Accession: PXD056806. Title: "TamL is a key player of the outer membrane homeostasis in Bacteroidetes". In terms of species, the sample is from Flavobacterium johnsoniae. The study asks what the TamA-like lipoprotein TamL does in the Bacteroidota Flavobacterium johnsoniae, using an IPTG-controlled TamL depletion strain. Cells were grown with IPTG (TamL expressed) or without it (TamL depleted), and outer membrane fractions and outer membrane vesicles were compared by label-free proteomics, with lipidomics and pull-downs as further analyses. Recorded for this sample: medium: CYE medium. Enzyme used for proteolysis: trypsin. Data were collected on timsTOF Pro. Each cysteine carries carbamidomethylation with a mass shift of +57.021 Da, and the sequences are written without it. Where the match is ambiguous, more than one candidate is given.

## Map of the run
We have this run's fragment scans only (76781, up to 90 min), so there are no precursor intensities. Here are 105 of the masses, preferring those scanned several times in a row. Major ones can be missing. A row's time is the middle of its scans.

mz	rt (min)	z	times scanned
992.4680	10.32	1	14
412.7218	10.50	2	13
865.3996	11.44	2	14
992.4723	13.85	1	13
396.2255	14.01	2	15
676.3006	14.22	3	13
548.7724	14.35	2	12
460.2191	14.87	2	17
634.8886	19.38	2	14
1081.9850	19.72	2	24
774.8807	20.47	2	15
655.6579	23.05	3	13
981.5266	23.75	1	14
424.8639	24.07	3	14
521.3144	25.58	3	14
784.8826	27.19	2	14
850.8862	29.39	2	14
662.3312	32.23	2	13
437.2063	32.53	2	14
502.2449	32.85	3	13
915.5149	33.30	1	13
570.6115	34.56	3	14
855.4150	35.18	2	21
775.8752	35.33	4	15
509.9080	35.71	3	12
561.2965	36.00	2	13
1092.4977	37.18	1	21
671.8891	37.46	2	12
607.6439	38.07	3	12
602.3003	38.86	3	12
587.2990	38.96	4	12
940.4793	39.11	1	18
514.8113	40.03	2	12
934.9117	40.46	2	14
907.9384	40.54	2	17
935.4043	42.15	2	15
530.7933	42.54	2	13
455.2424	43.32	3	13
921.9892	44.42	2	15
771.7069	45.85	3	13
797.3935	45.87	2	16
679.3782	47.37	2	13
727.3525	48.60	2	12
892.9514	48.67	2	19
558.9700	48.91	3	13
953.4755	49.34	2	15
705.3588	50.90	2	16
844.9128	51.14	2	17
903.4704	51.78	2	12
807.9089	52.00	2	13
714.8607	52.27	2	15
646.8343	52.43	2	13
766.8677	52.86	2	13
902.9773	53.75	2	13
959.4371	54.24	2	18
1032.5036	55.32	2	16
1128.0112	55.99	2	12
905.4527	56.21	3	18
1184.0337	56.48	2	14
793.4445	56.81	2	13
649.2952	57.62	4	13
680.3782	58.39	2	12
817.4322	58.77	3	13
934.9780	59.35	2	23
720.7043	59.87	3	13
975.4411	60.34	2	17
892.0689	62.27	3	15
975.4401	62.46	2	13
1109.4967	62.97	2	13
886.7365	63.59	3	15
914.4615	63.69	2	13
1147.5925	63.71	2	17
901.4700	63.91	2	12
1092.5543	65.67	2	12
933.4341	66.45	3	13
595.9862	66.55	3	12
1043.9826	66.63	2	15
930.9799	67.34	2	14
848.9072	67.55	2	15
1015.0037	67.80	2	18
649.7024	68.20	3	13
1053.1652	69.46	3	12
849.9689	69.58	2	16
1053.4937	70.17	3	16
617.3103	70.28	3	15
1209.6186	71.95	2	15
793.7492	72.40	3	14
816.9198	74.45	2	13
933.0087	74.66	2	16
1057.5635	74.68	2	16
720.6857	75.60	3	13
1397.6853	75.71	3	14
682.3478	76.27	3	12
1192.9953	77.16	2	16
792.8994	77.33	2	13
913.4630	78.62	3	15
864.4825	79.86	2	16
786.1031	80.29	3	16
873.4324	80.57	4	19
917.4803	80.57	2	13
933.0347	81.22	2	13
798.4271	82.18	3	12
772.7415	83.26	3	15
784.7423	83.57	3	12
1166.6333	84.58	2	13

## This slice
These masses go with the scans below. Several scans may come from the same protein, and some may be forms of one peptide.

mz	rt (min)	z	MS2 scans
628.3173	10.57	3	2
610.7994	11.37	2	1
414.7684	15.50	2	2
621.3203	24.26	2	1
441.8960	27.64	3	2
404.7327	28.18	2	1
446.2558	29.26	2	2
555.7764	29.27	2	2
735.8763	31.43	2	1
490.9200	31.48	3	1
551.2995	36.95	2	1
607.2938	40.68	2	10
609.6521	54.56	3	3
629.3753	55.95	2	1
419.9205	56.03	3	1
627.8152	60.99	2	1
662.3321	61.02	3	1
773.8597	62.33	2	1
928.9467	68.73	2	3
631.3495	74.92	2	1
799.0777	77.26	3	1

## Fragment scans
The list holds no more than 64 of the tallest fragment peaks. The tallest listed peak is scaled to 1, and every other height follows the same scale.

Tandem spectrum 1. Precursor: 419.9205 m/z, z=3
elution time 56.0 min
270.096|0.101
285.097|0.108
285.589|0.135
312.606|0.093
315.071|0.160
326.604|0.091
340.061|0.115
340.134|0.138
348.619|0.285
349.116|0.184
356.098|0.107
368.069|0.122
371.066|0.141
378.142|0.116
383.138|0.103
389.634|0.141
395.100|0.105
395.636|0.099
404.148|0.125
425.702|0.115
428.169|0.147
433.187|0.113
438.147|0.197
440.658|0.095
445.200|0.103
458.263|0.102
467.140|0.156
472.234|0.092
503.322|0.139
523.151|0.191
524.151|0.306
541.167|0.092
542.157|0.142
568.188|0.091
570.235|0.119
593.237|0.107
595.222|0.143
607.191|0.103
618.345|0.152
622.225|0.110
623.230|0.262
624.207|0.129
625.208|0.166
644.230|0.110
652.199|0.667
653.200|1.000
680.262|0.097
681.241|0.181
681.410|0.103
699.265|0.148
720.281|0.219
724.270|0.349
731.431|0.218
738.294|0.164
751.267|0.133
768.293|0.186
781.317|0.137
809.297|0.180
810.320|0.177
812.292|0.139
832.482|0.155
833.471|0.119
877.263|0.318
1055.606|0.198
Annotation: 503.322 [y4] | 618.345 [y5] | 731.431 [y6] | 832.482 [y7] | 1055.606 [y9-H2O]
Top hit: ALQLTLDKLDK (fairly confident, 90%)
From: Protein RecA (recA, A5FLA2)

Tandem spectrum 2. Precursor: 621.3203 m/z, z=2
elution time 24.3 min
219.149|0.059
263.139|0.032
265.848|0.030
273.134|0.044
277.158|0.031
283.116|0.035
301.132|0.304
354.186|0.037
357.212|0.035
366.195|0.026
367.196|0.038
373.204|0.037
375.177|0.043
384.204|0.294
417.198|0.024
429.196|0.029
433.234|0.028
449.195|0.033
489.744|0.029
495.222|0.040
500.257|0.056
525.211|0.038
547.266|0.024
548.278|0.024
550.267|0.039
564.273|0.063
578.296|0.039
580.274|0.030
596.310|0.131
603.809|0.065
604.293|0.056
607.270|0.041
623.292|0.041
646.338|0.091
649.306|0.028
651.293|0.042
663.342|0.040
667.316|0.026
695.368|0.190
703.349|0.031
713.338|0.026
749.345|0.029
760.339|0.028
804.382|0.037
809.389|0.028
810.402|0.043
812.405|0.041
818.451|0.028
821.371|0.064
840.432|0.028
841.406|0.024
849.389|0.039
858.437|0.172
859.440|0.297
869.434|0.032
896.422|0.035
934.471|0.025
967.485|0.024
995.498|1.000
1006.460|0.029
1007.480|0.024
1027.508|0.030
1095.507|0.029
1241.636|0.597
Annotation: 219.149 [a2] | 263.139 [int YV] | 273.134 [int HY-CO] | 301.132 [int HY] | 366.195 [b3-H2O] | 384.204 [b3] | 433.234 [y4] | 489.744 [y8-NH3^2+] | 547.266 [b4] | 578.296 [y5-H2O] | 596.310 [y5] | 646.338 [b5] | 695.368 [y6] | 809.389 [b6] | 840.432 [y7-H2O] | 841.406 [y7-NH3] | 858.437 [y7] | 896.422 [b7] | 995.498 [y8] | 1006.460 [b8-H2O] | 1007.480 [b8-NH3] | 1095.507 [b9] | 1241.636 [p]
Top hit: FVHYVYSQAK (confident, 99%)
From: Ferredoxin (Fjoh_1048, A5FL38)

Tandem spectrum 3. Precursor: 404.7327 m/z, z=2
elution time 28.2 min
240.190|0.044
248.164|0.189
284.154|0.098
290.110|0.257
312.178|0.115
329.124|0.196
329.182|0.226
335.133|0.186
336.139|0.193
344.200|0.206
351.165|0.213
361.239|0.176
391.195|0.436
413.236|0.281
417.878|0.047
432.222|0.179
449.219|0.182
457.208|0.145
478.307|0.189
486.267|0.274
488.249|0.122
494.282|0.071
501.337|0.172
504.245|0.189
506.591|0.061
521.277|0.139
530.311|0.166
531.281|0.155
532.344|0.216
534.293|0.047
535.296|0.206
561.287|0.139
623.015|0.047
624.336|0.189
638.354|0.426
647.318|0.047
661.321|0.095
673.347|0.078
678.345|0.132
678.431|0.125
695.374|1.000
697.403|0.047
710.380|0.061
Annotation: no assignments
Top hit: unassigned

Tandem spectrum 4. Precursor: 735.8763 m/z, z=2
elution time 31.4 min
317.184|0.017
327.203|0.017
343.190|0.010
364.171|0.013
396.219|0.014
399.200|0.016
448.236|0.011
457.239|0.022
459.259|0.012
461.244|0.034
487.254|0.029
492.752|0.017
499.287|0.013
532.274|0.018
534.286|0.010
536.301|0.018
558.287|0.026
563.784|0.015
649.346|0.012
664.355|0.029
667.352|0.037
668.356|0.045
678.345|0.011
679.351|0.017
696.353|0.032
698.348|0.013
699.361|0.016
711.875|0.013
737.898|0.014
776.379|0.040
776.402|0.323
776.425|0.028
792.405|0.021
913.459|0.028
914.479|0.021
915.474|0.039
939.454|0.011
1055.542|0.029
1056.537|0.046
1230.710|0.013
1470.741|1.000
Annotation: 327.203 [int LAAA] | 448.236 [y9-H2O^2+] | 457.239 [y9^2+] | 461.244 [y5] | 487.254 [b6] | 492.752 [y10^2+] | 532.274 [y6] | 558.287 [b7] | 563.784 [y12^2+] | 679.351 [y7] | 698.348 [y15-H2O^2+] | 776.402 [y8] | 792.405 [b9] | 913.459 [y9] | 939.454 [b10] | 1055.542 [y11] | 1470.741 [p]
Top hit: GSSLAAAHPFAATGGR (confident, 99%)
From: 3-ketoacyl-CoA thiolase (Fjoh_3321, A5FEN3)

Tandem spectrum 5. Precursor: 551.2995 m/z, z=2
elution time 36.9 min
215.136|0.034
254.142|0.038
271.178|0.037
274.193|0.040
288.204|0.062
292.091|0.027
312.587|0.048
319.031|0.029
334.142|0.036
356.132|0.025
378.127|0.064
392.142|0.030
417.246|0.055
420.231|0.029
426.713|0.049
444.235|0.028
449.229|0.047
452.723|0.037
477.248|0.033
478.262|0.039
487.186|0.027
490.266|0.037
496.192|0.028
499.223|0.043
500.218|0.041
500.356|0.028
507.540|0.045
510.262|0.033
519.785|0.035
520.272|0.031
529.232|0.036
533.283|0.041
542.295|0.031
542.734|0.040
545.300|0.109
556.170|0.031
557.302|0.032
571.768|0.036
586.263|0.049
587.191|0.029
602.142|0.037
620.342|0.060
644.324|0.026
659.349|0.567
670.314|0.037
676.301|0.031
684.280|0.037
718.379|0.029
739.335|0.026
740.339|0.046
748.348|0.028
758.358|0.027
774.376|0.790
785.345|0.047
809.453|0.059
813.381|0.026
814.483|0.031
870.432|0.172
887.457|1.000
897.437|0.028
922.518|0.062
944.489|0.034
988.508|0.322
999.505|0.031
Annotation: 215.136 [b2] | 271.178 [y2-NH3] | 288.204 [y2] | 417.246 [y3] | 444.235 [y7^2+] | 542.295 [p-H2O^2+] | 545.300 [y4] | 557.302 [b5] | 659.349 [y5] | 774.376 [y6] | 870.432 [y7-NH3] | 887.457 [y7] | 988.508 [y8]
Top hit: LTLDNQEIR (confident, 99%)
From: Ferredoxin (Fjoh_1048, A5FL38)

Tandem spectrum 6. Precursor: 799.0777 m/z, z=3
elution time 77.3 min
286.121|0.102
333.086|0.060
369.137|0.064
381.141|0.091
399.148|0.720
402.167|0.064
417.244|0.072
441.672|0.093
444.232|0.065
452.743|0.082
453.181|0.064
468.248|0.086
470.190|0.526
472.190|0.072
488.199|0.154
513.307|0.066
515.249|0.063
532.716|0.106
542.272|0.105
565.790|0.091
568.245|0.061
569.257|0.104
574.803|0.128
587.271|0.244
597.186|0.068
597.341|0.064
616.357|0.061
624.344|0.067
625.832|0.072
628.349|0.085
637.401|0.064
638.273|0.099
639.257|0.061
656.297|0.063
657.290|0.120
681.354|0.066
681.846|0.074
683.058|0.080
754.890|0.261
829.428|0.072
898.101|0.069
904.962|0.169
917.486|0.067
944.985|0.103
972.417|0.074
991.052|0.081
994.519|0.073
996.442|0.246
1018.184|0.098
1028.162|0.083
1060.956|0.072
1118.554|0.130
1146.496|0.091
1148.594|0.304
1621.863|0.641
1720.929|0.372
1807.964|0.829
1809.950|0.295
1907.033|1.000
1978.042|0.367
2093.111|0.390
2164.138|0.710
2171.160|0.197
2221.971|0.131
Annotation: 399.148 [b4-H2O] | 452.743 [y7-H2O^2+] | 468.248 [int PEQL] | 470.190 [b5-H2O] | 488.199 [b5] | 565.790 [y9-H2O^2+] | 569.257 [b6-H2O] | 574.803 [y9^2+] | 587.271 [b6] | 624.344 [y10^2+] | 656.297 [b7-H2O] | 681.354 [y5] | 754.890 [y12^2+] | 1148.594 [y9] | 1621.863 [y13] | 1720.929 [y14] | 1807.964 [y15] | 1907.033 [y16] | 1978.042 [y17] | 2093.111 [y18] | 2164.138 [y19]
Top hit: ETADAVSVLFNVPEQLKQDYK with an M+1 precursor (fairly confident, 90%)

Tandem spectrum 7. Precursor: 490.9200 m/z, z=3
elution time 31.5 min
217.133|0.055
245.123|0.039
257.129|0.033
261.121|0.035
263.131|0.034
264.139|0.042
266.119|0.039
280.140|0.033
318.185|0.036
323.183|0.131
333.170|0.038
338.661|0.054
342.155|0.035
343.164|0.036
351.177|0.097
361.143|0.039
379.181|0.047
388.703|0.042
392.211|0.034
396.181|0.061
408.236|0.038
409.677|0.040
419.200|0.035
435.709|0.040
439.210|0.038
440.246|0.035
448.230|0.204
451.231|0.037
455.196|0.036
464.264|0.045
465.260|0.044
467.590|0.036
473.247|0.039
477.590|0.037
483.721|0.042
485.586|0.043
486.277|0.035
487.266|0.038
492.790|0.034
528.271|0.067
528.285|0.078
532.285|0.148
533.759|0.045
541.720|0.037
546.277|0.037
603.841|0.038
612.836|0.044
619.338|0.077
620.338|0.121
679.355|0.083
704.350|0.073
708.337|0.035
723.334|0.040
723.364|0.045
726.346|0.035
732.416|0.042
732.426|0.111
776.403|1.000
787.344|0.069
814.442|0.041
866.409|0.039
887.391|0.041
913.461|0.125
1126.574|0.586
The same neutral mass as scan 4, at another charge and at about the same time. Shared peaks include scan 4's y6, y7, y8 and y9.
Annotation: 280.140 [int AAH] | 351.177 [int AAAH] | 388.703 [y8^2+] | 448.230 [y9-H2O^2+] | 528.271 [y11^2+] | 532.285 [y6] | 620.338 [y13^2+] | 679.355 [y7] | 776.403 [y8] | 913.461 [y9] | 1126.574 [y12]
Top hit: GSSLAAAHPFAATGGR (fairly confident, 90%)
From: 3-ketoacyl-CoA thiolase (Fjoh_3321, A5FEN3)

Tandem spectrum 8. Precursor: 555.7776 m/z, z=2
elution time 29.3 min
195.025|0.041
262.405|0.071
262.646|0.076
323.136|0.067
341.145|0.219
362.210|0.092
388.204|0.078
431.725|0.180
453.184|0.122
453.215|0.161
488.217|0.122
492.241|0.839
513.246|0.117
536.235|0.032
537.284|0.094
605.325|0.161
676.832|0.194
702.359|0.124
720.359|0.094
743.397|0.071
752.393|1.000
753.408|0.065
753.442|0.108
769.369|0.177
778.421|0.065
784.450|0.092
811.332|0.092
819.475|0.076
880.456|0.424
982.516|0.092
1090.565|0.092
Annotation: 341.145 [b3-H2O] | 362.210 [int FLT] | 431.725 [y7-H2O^2+] | 488.217 [b4-H2O] | 492.241 [y4] | 605.325 [y5] | 720.359 [b6] | 752.393 [y6] | 880.456 [y7]
Top hit: ETQFLTESR (confident, 99%)
From: TonB-dependent receptor (Fjoh_3901, A5FD15)

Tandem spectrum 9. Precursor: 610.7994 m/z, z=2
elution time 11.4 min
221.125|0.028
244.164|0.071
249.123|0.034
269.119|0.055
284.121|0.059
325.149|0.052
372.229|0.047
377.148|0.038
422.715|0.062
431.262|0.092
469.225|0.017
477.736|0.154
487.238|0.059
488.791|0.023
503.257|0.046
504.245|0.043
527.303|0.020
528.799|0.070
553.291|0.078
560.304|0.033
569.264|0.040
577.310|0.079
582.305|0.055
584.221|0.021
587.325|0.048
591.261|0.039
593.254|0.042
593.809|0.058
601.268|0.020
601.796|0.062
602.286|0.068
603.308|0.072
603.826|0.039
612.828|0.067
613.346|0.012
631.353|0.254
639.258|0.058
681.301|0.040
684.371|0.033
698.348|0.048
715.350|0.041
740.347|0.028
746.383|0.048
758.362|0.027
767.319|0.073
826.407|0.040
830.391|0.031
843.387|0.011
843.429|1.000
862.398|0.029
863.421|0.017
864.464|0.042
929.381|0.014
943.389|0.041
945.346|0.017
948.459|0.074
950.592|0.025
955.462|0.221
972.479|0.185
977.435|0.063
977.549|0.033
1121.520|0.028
Annotation: 221.125 [a2] | 249.123 [b2] | 284.121 [int PDA] | 477.736 [y8-H2O^2+] | 560.304 [y4] | 569.264 [int PDAER] | 601.796 [p-H2O^2+] | 602.286 [p-NH3^2+] | 613.346 [y5-H2O] | 631.353 [y5] | 746.383 [y6] | 826.407 [y7-NH3] | 843.429 [y7] | 955.462 [y8-NH3] | 972.479 [y8]
Top hit: TFEPDAERQK (confident, 99%)
From: Ferredoxin (Fjoh_1048, A5FL38)

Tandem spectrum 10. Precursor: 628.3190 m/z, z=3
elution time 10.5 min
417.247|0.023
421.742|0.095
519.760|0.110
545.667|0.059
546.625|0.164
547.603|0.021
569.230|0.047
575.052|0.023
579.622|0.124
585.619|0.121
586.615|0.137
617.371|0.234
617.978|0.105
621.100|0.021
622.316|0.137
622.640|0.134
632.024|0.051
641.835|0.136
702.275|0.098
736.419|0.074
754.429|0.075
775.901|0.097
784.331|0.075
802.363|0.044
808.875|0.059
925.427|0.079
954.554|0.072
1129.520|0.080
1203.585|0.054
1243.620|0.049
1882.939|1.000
Annotation: 569.230 [b5-NH3] | 617.371 [y5] | 622.316 [p-H2O^3+] | 622.640 [p-NH3^3+] | 736.419 [y6-H2O] | 754.429 [y6] | 954.554 [y8] | 1129.520 [b10] | 1882.939 [p]
Top hit: NDNNKDVELSHTVNRK (tentative, 60%); alternatively another sequence or form (tentative, 40%)
From: TonB-dependent receptor (Fjoh_3901, A5FD15), if the peptide is right

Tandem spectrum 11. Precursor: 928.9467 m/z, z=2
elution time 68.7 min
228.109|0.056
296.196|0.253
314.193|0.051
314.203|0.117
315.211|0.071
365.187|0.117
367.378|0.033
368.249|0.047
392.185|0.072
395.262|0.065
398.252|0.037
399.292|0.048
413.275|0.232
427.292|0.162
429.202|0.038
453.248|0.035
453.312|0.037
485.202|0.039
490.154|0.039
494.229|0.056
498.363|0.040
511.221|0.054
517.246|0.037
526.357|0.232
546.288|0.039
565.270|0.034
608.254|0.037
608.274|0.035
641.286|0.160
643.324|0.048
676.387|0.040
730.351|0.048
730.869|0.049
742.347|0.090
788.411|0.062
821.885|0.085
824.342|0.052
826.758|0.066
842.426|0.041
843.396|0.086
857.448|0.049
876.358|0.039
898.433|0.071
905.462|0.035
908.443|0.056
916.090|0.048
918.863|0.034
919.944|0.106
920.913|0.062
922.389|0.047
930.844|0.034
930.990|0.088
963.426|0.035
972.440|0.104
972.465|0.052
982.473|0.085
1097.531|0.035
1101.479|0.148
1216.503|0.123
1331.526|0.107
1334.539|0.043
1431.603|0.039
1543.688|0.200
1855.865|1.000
Annotation: 296.196 [b3-H2O] | 314.203 [b3] | 365.187 [y3] | 413.275 [int TVLV] | 427.292 [b4] | 494.229 [y4] | 498.363 [a5] | 526.357 [b5] | 742.347 [y6] | 821.885 [y14^2+] | 843.396 [y7] | 919.944 [p-H2O^2+] | 972.440 [y8] | 1097.531 [b10-H2O] | 1101.479 [y9] | 1216.503 [y10] | 1331.526 [y11] | 1543.688 [y13]
Top hit: ITVLVDDEETTFEMSK (confident, 99%)
From: Ferredoxin (Fjoh_1048, A5FL38)

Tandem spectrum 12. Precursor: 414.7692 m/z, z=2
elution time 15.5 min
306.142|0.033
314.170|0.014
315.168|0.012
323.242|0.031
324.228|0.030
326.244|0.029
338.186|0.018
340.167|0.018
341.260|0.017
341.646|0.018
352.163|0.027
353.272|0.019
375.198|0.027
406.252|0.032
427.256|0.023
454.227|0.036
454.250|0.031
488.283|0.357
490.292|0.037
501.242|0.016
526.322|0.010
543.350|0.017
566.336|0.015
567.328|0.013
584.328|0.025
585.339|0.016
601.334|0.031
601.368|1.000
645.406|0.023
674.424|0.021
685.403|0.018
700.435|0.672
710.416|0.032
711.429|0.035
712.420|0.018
Annotation: 314.170 [int LEA] | 323.242 [b3-H2O] | 324.228 [b3-NH3] | 326.244 [int VLL] | 341.260 [b3] | 375.198 [y3] | 406.252 [p-NH3^2+] | 427.256 [int LLEA] | 488.283 [y4] | 601.368 [y5] | 700.435 [y6]
Top hit: KVLLEAR (confident, 98%)
From: 3-ketoacyl-CoA thiolase (Fjoh_3321, A5FEN3)

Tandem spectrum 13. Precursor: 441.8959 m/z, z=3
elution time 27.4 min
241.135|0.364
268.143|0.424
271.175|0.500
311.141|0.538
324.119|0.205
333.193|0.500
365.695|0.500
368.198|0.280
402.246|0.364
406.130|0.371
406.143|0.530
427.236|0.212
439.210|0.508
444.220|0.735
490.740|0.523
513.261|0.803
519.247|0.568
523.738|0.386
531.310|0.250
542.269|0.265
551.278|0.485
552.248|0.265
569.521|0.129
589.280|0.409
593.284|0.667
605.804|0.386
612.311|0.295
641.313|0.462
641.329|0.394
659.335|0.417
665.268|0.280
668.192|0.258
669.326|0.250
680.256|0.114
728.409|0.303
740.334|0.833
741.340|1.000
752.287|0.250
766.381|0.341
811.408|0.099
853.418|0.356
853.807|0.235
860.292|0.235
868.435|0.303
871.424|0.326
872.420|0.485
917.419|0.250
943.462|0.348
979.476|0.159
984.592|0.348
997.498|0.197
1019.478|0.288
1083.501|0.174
Annotation: no assignments
Top hit: unidentified

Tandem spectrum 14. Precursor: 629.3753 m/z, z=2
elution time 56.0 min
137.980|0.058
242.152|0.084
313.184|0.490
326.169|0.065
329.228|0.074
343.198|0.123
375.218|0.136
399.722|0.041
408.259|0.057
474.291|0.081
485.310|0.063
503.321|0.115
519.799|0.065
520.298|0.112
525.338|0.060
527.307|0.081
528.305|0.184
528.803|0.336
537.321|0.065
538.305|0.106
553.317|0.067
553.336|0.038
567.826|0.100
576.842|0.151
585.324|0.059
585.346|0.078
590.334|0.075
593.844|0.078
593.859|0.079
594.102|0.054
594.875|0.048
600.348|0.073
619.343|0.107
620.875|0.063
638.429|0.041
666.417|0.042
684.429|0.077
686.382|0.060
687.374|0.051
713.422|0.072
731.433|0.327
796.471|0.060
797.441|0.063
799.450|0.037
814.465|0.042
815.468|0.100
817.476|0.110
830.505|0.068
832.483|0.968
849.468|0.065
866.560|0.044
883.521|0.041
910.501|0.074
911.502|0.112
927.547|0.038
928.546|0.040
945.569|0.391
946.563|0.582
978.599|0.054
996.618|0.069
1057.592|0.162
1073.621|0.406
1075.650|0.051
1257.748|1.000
Same neutral mass as scan 1, at another charge and at about the same time. Shared peaks include scan 1's y4, y6 and y7.
Annotation: 242.152 [int LQ] | 313.184 [b3] | 343.198 [int QLT] | 375.218 [y3] | 408.259 [b4-H2O] | 485.310 [y4-H2O] | 503.321 [y4] | 528.305 [y9-H2O^2+] | 528.803 [y9-NH3^2+] | 537.321 [y9^2+] | 585.346 [y10-NH3^2+] | 593.859 [y10^2+] | 713.422 [y6-H2O] | 731.433 [y6] | 814.465 [y7-H2O] | 832.483 [y7] | 883.521 [b8] | 927.547 [y8-H2O] | 928.546 [y8-NH3] | 945.569 [y8] | 978.599 [b9-H2O] | 996.618 [b9] | 1073.621 [y9] | 1257.748 [p]
Top hit: ALQLTLDKLDK (confident, 99%)
From: Protein RecA (recA, A5FLA2)

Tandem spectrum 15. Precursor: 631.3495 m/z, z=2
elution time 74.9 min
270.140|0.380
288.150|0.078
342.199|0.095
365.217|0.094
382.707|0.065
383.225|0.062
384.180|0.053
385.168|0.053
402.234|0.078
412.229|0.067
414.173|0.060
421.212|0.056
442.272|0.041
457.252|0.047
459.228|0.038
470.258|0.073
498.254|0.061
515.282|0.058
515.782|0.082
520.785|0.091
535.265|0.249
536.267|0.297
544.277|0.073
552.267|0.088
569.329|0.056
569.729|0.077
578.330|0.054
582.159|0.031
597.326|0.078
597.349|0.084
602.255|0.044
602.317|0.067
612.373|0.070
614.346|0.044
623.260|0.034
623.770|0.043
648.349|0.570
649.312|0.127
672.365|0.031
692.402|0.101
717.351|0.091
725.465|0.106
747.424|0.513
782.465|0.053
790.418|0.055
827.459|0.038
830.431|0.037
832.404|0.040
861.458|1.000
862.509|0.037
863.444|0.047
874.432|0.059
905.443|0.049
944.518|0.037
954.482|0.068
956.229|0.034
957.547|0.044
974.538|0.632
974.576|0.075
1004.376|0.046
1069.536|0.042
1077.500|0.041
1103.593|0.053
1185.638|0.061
Annotation: 270.140 [b3-H2O] | 288.150 [b3] | 383.225 [b4-H2O] | 498.254 [b5-NH3] | 515.282 [b5] | 535.265 [y4] | 597.326 [b6-NH3] | 614.346 [b6] | 648.349 [y5] | 747.424 [y6] | 861.458 [y7] | 974.538 [y8]
Top hit: SSILNVLCISR (confident, 99%)
From: Candidate alpha-glycosyltransferase Glycosyltransferase family 4 (Fjoh_0341, A5FN36)

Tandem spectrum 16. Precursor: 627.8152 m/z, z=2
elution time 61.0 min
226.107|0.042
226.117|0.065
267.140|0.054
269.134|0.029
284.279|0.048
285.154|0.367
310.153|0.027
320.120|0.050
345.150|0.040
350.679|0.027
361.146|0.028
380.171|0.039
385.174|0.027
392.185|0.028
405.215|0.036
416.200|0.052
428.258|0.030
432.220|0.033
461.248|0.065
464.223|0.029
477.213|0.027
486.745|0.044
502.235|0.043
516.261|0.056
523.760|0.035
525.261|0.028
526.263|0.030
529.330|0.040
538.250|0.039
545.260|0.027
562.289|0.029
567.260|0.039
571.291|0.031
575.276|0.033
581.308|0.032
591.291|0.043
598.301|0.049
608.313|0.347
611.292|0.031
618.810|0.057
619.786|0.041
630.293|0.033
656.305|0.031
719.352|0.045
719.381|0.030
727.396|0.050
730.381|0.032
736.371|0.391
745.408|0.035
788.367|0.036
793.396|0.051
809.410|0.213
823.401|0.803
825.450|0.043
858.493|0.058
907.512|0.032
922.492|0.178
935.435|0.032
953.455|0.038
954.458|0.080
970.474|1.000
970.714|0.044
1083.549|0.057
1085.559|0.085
Annotation: 267.140 [b3-H2O] | 285.154 [b3] | 405.215 [int GLFS] | 432.220 [b4] | 461.248 [y4] | 502.235 [b5-NH3] | 562.289 [y10-NH3^2+] | 591.291 [y5-NH3] | 608.313 [y5] | 618.810 [p-H2O^2+] | 630.293 [b6-NH3] | 719.352 [y6-NH3] | 736.371 [y6] | 823.401 [y7] | 953.455 [y8-NH3] | 970.474 [y8] | 1083.549 [y9]
Top hit: NGLFSQFANTR (confident, 99%)
From: Ferredoxin (Fjoh_1048, A5FL38)

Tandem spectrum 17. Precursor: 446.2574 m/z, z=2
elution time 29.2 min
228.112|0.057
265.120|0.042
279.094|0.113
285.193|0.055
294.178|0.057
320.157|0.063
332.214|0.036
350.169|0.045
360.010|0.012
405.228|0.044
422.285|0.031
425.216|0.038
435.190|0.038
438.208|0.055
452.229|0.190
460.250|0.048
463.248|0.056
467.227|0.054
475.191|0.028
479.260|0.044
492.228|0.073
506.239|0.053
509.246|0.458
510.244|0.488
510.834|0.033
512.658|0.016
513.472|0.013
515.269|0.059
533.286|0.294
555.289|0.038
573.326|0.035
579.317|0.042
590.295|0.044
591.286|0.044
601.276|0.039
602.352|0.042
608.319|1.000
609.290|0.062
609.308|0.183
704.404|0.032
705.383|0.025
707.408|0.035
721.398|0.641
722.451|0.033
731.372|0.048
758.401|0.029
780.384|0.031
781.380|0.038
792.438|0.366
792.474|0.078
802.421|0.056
Annotation: 435.190 [y3-NH3] | 452.229 [y3] | 492.228 [y4-NH3] | 509.246 [y4] | 591.286 [y5-NH3] | 608.319 [y5] | 721.398 [y6] | 792.438 [y7]
Top hit: VAIVGYNR (confident, 99%)
From: 3-ketoacyl-CoA thiolase (Fjoh_3321, A5FEN3)

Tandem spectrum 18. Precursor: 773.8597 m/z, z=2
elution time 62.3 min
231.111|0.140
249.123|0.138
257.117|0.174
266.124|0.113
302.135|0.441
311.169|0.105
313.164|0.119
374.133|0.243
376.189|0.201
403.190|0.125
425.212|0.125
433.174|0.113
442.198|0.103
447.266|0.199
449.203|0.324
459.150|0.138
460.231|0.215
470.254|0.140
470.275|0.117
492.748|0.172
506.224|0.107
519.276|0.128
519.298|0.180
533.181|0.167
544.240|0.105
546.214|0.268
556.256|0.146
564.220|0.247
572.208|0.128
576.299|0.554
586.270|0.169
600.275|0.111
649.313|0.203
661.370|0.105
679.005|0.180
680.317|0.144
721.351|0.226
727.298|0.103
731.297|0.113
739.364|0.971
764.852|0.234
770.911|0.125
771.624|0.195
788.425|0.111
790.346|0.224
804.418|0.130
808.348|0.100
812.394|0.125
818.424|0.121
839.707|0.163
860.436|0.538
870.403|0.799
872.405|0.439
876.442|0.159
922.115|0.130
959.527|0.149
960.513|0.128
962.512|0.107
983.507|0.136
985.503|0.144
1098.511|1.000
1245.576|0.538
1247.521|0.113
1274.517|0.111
Annotation: 302.135 [b3] | 376.189 [int FDI] | 449.203 [b4] | 519.276 [y5] | 546.214 [b5-H2O] | 564.220 [b5] | 576.299 [y6] | 721.351 [y7-H2O] | 739.364 [y7] | 764.852 [p-H2O^2+] | 790.346 [b7-H2O] | 808.348 [b7] | 870.403 [y8] | 1098.511 [y10] | 1245.576 [y11]
Top hit: TAEFDIMYGEGVSK (confident, 99%)
From: Protein RecA (recA, A5FLA2)

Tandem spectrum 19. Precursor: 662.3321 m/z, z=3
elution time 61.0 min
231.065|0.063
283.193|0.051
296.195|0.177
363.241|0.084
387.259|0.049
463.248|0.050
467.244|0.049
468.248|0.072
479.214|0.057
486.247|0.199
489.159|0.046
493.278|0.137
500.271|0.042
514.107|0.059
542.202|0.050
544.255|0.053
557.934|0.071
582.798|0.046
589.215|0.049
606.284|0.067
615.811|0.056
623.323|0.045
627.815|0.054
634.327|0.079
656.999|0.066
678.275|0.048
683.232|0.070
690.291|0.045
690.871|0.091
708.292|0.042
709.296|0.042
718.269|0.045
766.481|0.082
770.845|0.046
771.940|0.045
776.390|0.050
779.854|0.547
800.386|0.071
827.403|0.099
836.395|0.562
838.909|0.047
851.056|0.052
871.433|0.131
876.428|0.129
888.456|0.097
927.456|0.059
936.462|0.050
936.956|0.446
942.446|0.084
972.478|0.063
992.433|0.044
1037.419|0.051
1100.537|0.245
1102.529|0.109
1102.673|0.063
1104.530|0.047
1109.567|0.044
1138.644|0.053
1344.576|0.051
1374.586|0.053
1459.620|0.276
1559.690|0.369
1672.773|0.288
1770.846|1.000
Compared with scan 11, this peptide measures about 128.10 Da heavier. Moved by the same mass: scan 11's y3 to 493.278 (y4 here), y8 to 1100.537 (y9 here), y10 to 1344.576 (y11 here), y11 to 1459.620 (y12 here).
Annotation: 296.195 [b3-H2O] | 479.214 [int ETTF] | 486.247 [y8^2+] | 493.278 [y4] | 557.934 [y14^3+] | 606.284 [y10-H2O^2+] | 770.845 [y13-H2O^2+] | 779.854 [y13^2+] | 827.403 [y14-H2O^2+] | 836.395 [y14^2+] | 927.456 [y16-H2O^2+] | 936.462 [y16^2+] | 1100.537 [y9] | 1344.576 [y11] | 1459.620 [y12] | 1770.846 [y15]
Top hit: ITVLVDDEETTFEMSKK (confident, 99%)
From: Ferredoxin (Fjoh_1048, A5FL38)

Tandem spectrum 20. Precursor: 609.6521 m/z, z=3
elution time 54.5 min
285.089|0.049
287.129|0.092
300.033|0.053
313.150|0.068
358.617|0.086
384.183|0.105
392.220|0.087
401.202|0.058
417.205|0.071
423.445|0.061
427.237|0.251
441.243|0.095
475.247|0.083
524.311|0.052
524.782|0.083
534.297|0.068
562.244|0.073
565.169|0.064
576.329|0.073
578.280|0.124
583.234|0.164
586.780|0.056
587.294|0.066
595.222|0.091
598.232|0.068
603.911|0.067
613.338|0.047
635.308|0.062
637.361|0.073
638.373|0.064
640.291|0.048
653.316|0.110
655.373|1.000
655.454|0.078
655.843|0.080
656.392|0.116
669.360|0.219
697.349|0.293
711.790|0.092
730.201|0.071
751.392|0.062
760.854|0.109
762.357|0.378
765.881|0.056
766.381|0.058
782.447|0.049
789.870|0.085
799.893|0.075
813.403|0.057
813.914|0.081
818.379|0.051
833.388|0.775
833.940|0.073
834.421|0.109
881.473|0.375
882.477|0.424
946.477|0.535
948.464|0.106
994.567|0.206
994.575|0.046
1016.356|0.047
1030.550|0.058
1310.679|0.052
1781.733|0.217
Annotation: 417.205 [y7^2+] | 441.243 [b8^2+] | 524.311 [b5-NH3] | 524.782 [b10-NH3^2+] | 578.280 [y10-NH3^2+] | 586.780 [y10^2+] | 635.308 [y11-NH3^2+] | 637.361 [b6-H2O] | 655.373 [b6] | 762.357 [y6] | 813.403 [y14-NH3^2+] | 833.388 [y7] | 881.473 [b8] | 882.477 [b8 M+1] | 946.477 [y8] | 994.567 [b9]
Top hit: ALIKDNPELADELEEK (fairly confident, 90%)
From: Protein RecA (recA, A5FLA2)

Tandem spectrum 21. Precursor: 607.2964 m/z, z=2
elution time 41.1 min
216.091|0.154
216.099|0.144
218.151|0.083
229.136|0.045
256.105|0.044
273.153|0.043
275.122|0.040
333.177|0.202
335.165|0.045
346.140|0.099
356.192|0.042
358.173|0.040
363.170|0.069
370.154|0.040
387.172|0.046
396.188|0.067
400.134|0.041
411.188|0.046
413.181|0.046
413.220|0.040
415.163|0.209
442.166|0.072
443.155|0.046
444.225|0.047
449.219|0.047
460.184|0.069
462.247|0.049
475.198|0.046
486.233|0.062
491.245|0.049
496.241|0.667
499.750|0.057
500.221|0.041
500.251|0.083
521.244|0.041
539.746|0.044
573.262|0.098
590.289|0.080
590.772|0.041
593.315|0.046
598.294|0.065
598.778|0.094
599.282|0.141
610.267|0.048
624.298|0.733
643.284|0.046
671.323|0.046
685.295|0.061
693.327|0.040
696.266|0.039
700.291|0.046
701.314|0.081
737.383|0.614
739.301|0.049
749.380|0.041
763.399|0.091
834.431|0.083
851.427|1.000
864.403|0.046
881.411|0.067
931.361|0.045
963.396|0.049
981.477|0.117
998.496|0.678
Annotation: 216.099 [b2] | 218.151 [y2] | 333.177 [y3] | 346.140 [b3-NH3] | 356.192 [int NLQ] | 363.170 [b3] | 460.184 [b4-NH3] | 491.245 [y8-NH3^2+] | 496.241 [y4] | 499.750 [y8^2+] | 573.262 [b5-NH3] | 590.289 [b5] | 598.294 [p-H2O^2+] | 598.778 [p-NH3^2+] | 624.298 [y5] | 737.383 [y6] | 851.427 [y7] | 881.411 [b7] | 981.477 [y8-NH3] | 998.496 [y8]
Top hit: TNFNLQYDAK (confident, 99%)
From: TonB-dependent receptor (Fjoh_3901, A5FD15)

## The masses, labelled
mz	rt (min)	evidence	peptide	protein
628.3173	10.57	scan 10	NDNNKDVELSHTVNRK (uncertain)	TonB-dependent receptor (A5FD15), if the peptide is right
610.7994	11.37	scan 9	TFEPDAERQK	Ferredoxin (A5FL38)
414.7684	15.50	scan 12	KVLLEAR	3-ketoacyl-CoA thiolase (A5FEN3)
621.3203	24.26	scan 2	FVHYVYSQAK	Ferredoxin (A5FL38)
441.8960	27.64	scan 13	unassigned	-
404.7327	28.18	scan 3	unassigned	-
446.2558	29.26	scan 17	VAIVGYNR	3-ketoacyl-CoA thiolase (A5FEN3)
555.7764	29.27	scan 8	ETQFLTESR	TonB-dependent receptor (A5FD15)
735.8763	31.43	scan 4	GSSLAAAHPFAATGGR	3-ketoacyl-CoA thiolase (A5FEN3)
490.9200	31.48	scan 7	GSSLAAAHPFAATGGR	3-ketoacyl-CoA thiolase (A5FEN3)
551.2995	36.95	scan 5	LTLDNQEIR	Ferredoxin (A5FL38)
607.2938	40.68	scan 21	TNFNLQYDAK	TonB-dependent receptor (A5FD15)
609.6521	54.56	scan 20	ALIKDNPELADELEEK	recA
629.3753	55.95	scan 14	ALQLTLDKLDK	recA
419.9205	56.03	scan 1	ALQLTLDKLDK	recA
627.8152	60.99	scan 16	NGLFSQFANTR	Ferredoxin (A5FL38)
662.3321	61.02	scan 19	ITVLVDDEETTFEMSKK	Ferredoxin (A5FL38)
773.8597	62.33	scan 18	TAEFDIMYGEGVSK	recA
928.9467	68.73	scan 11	ITVLVDDEETTFEMSK	Ferredoxin (A5FL38)
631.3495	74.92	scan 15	SSILNVLCISR	Candidate alpha-glycosyltransferase Glycosyltransferase family 4 (A5FN36)
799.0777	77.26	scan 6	ETADAVSVLFNVPEQLKQDYK with an M+1 precursor	-

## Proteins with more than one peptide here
- Scans 1, 14, 18 and 20: 3 peptides of Protein RecA (recA, A5FLA2). These scans cover residues 11-21, 259-272 and 309-324 of its 335 residues.
- Scans 2, 5, 9, 11, 16 and 19: 6 peptides of Ferredoxin (Fjoh_1048, A5FL38). These scans cover residues 46-54, 77-87, 104-113, 173-182 and 262-278 of its 350 residues.
- Scans 4, 7, 12 and 17: 3 peptides of 3-ketoacyl-CoA thiolase (Fjoh_3321, A5FEN3). These scans cover residues 10-17, 137-143 and 376-391 of its 426 residues.
- Scans 8 and 21: 2 peptides of TonB-dependent receptor (Fjoh_3901, A5FD15). These scans cover residues 337-346 and 697-705 of its 734 residues. Scan 10 may belong here too.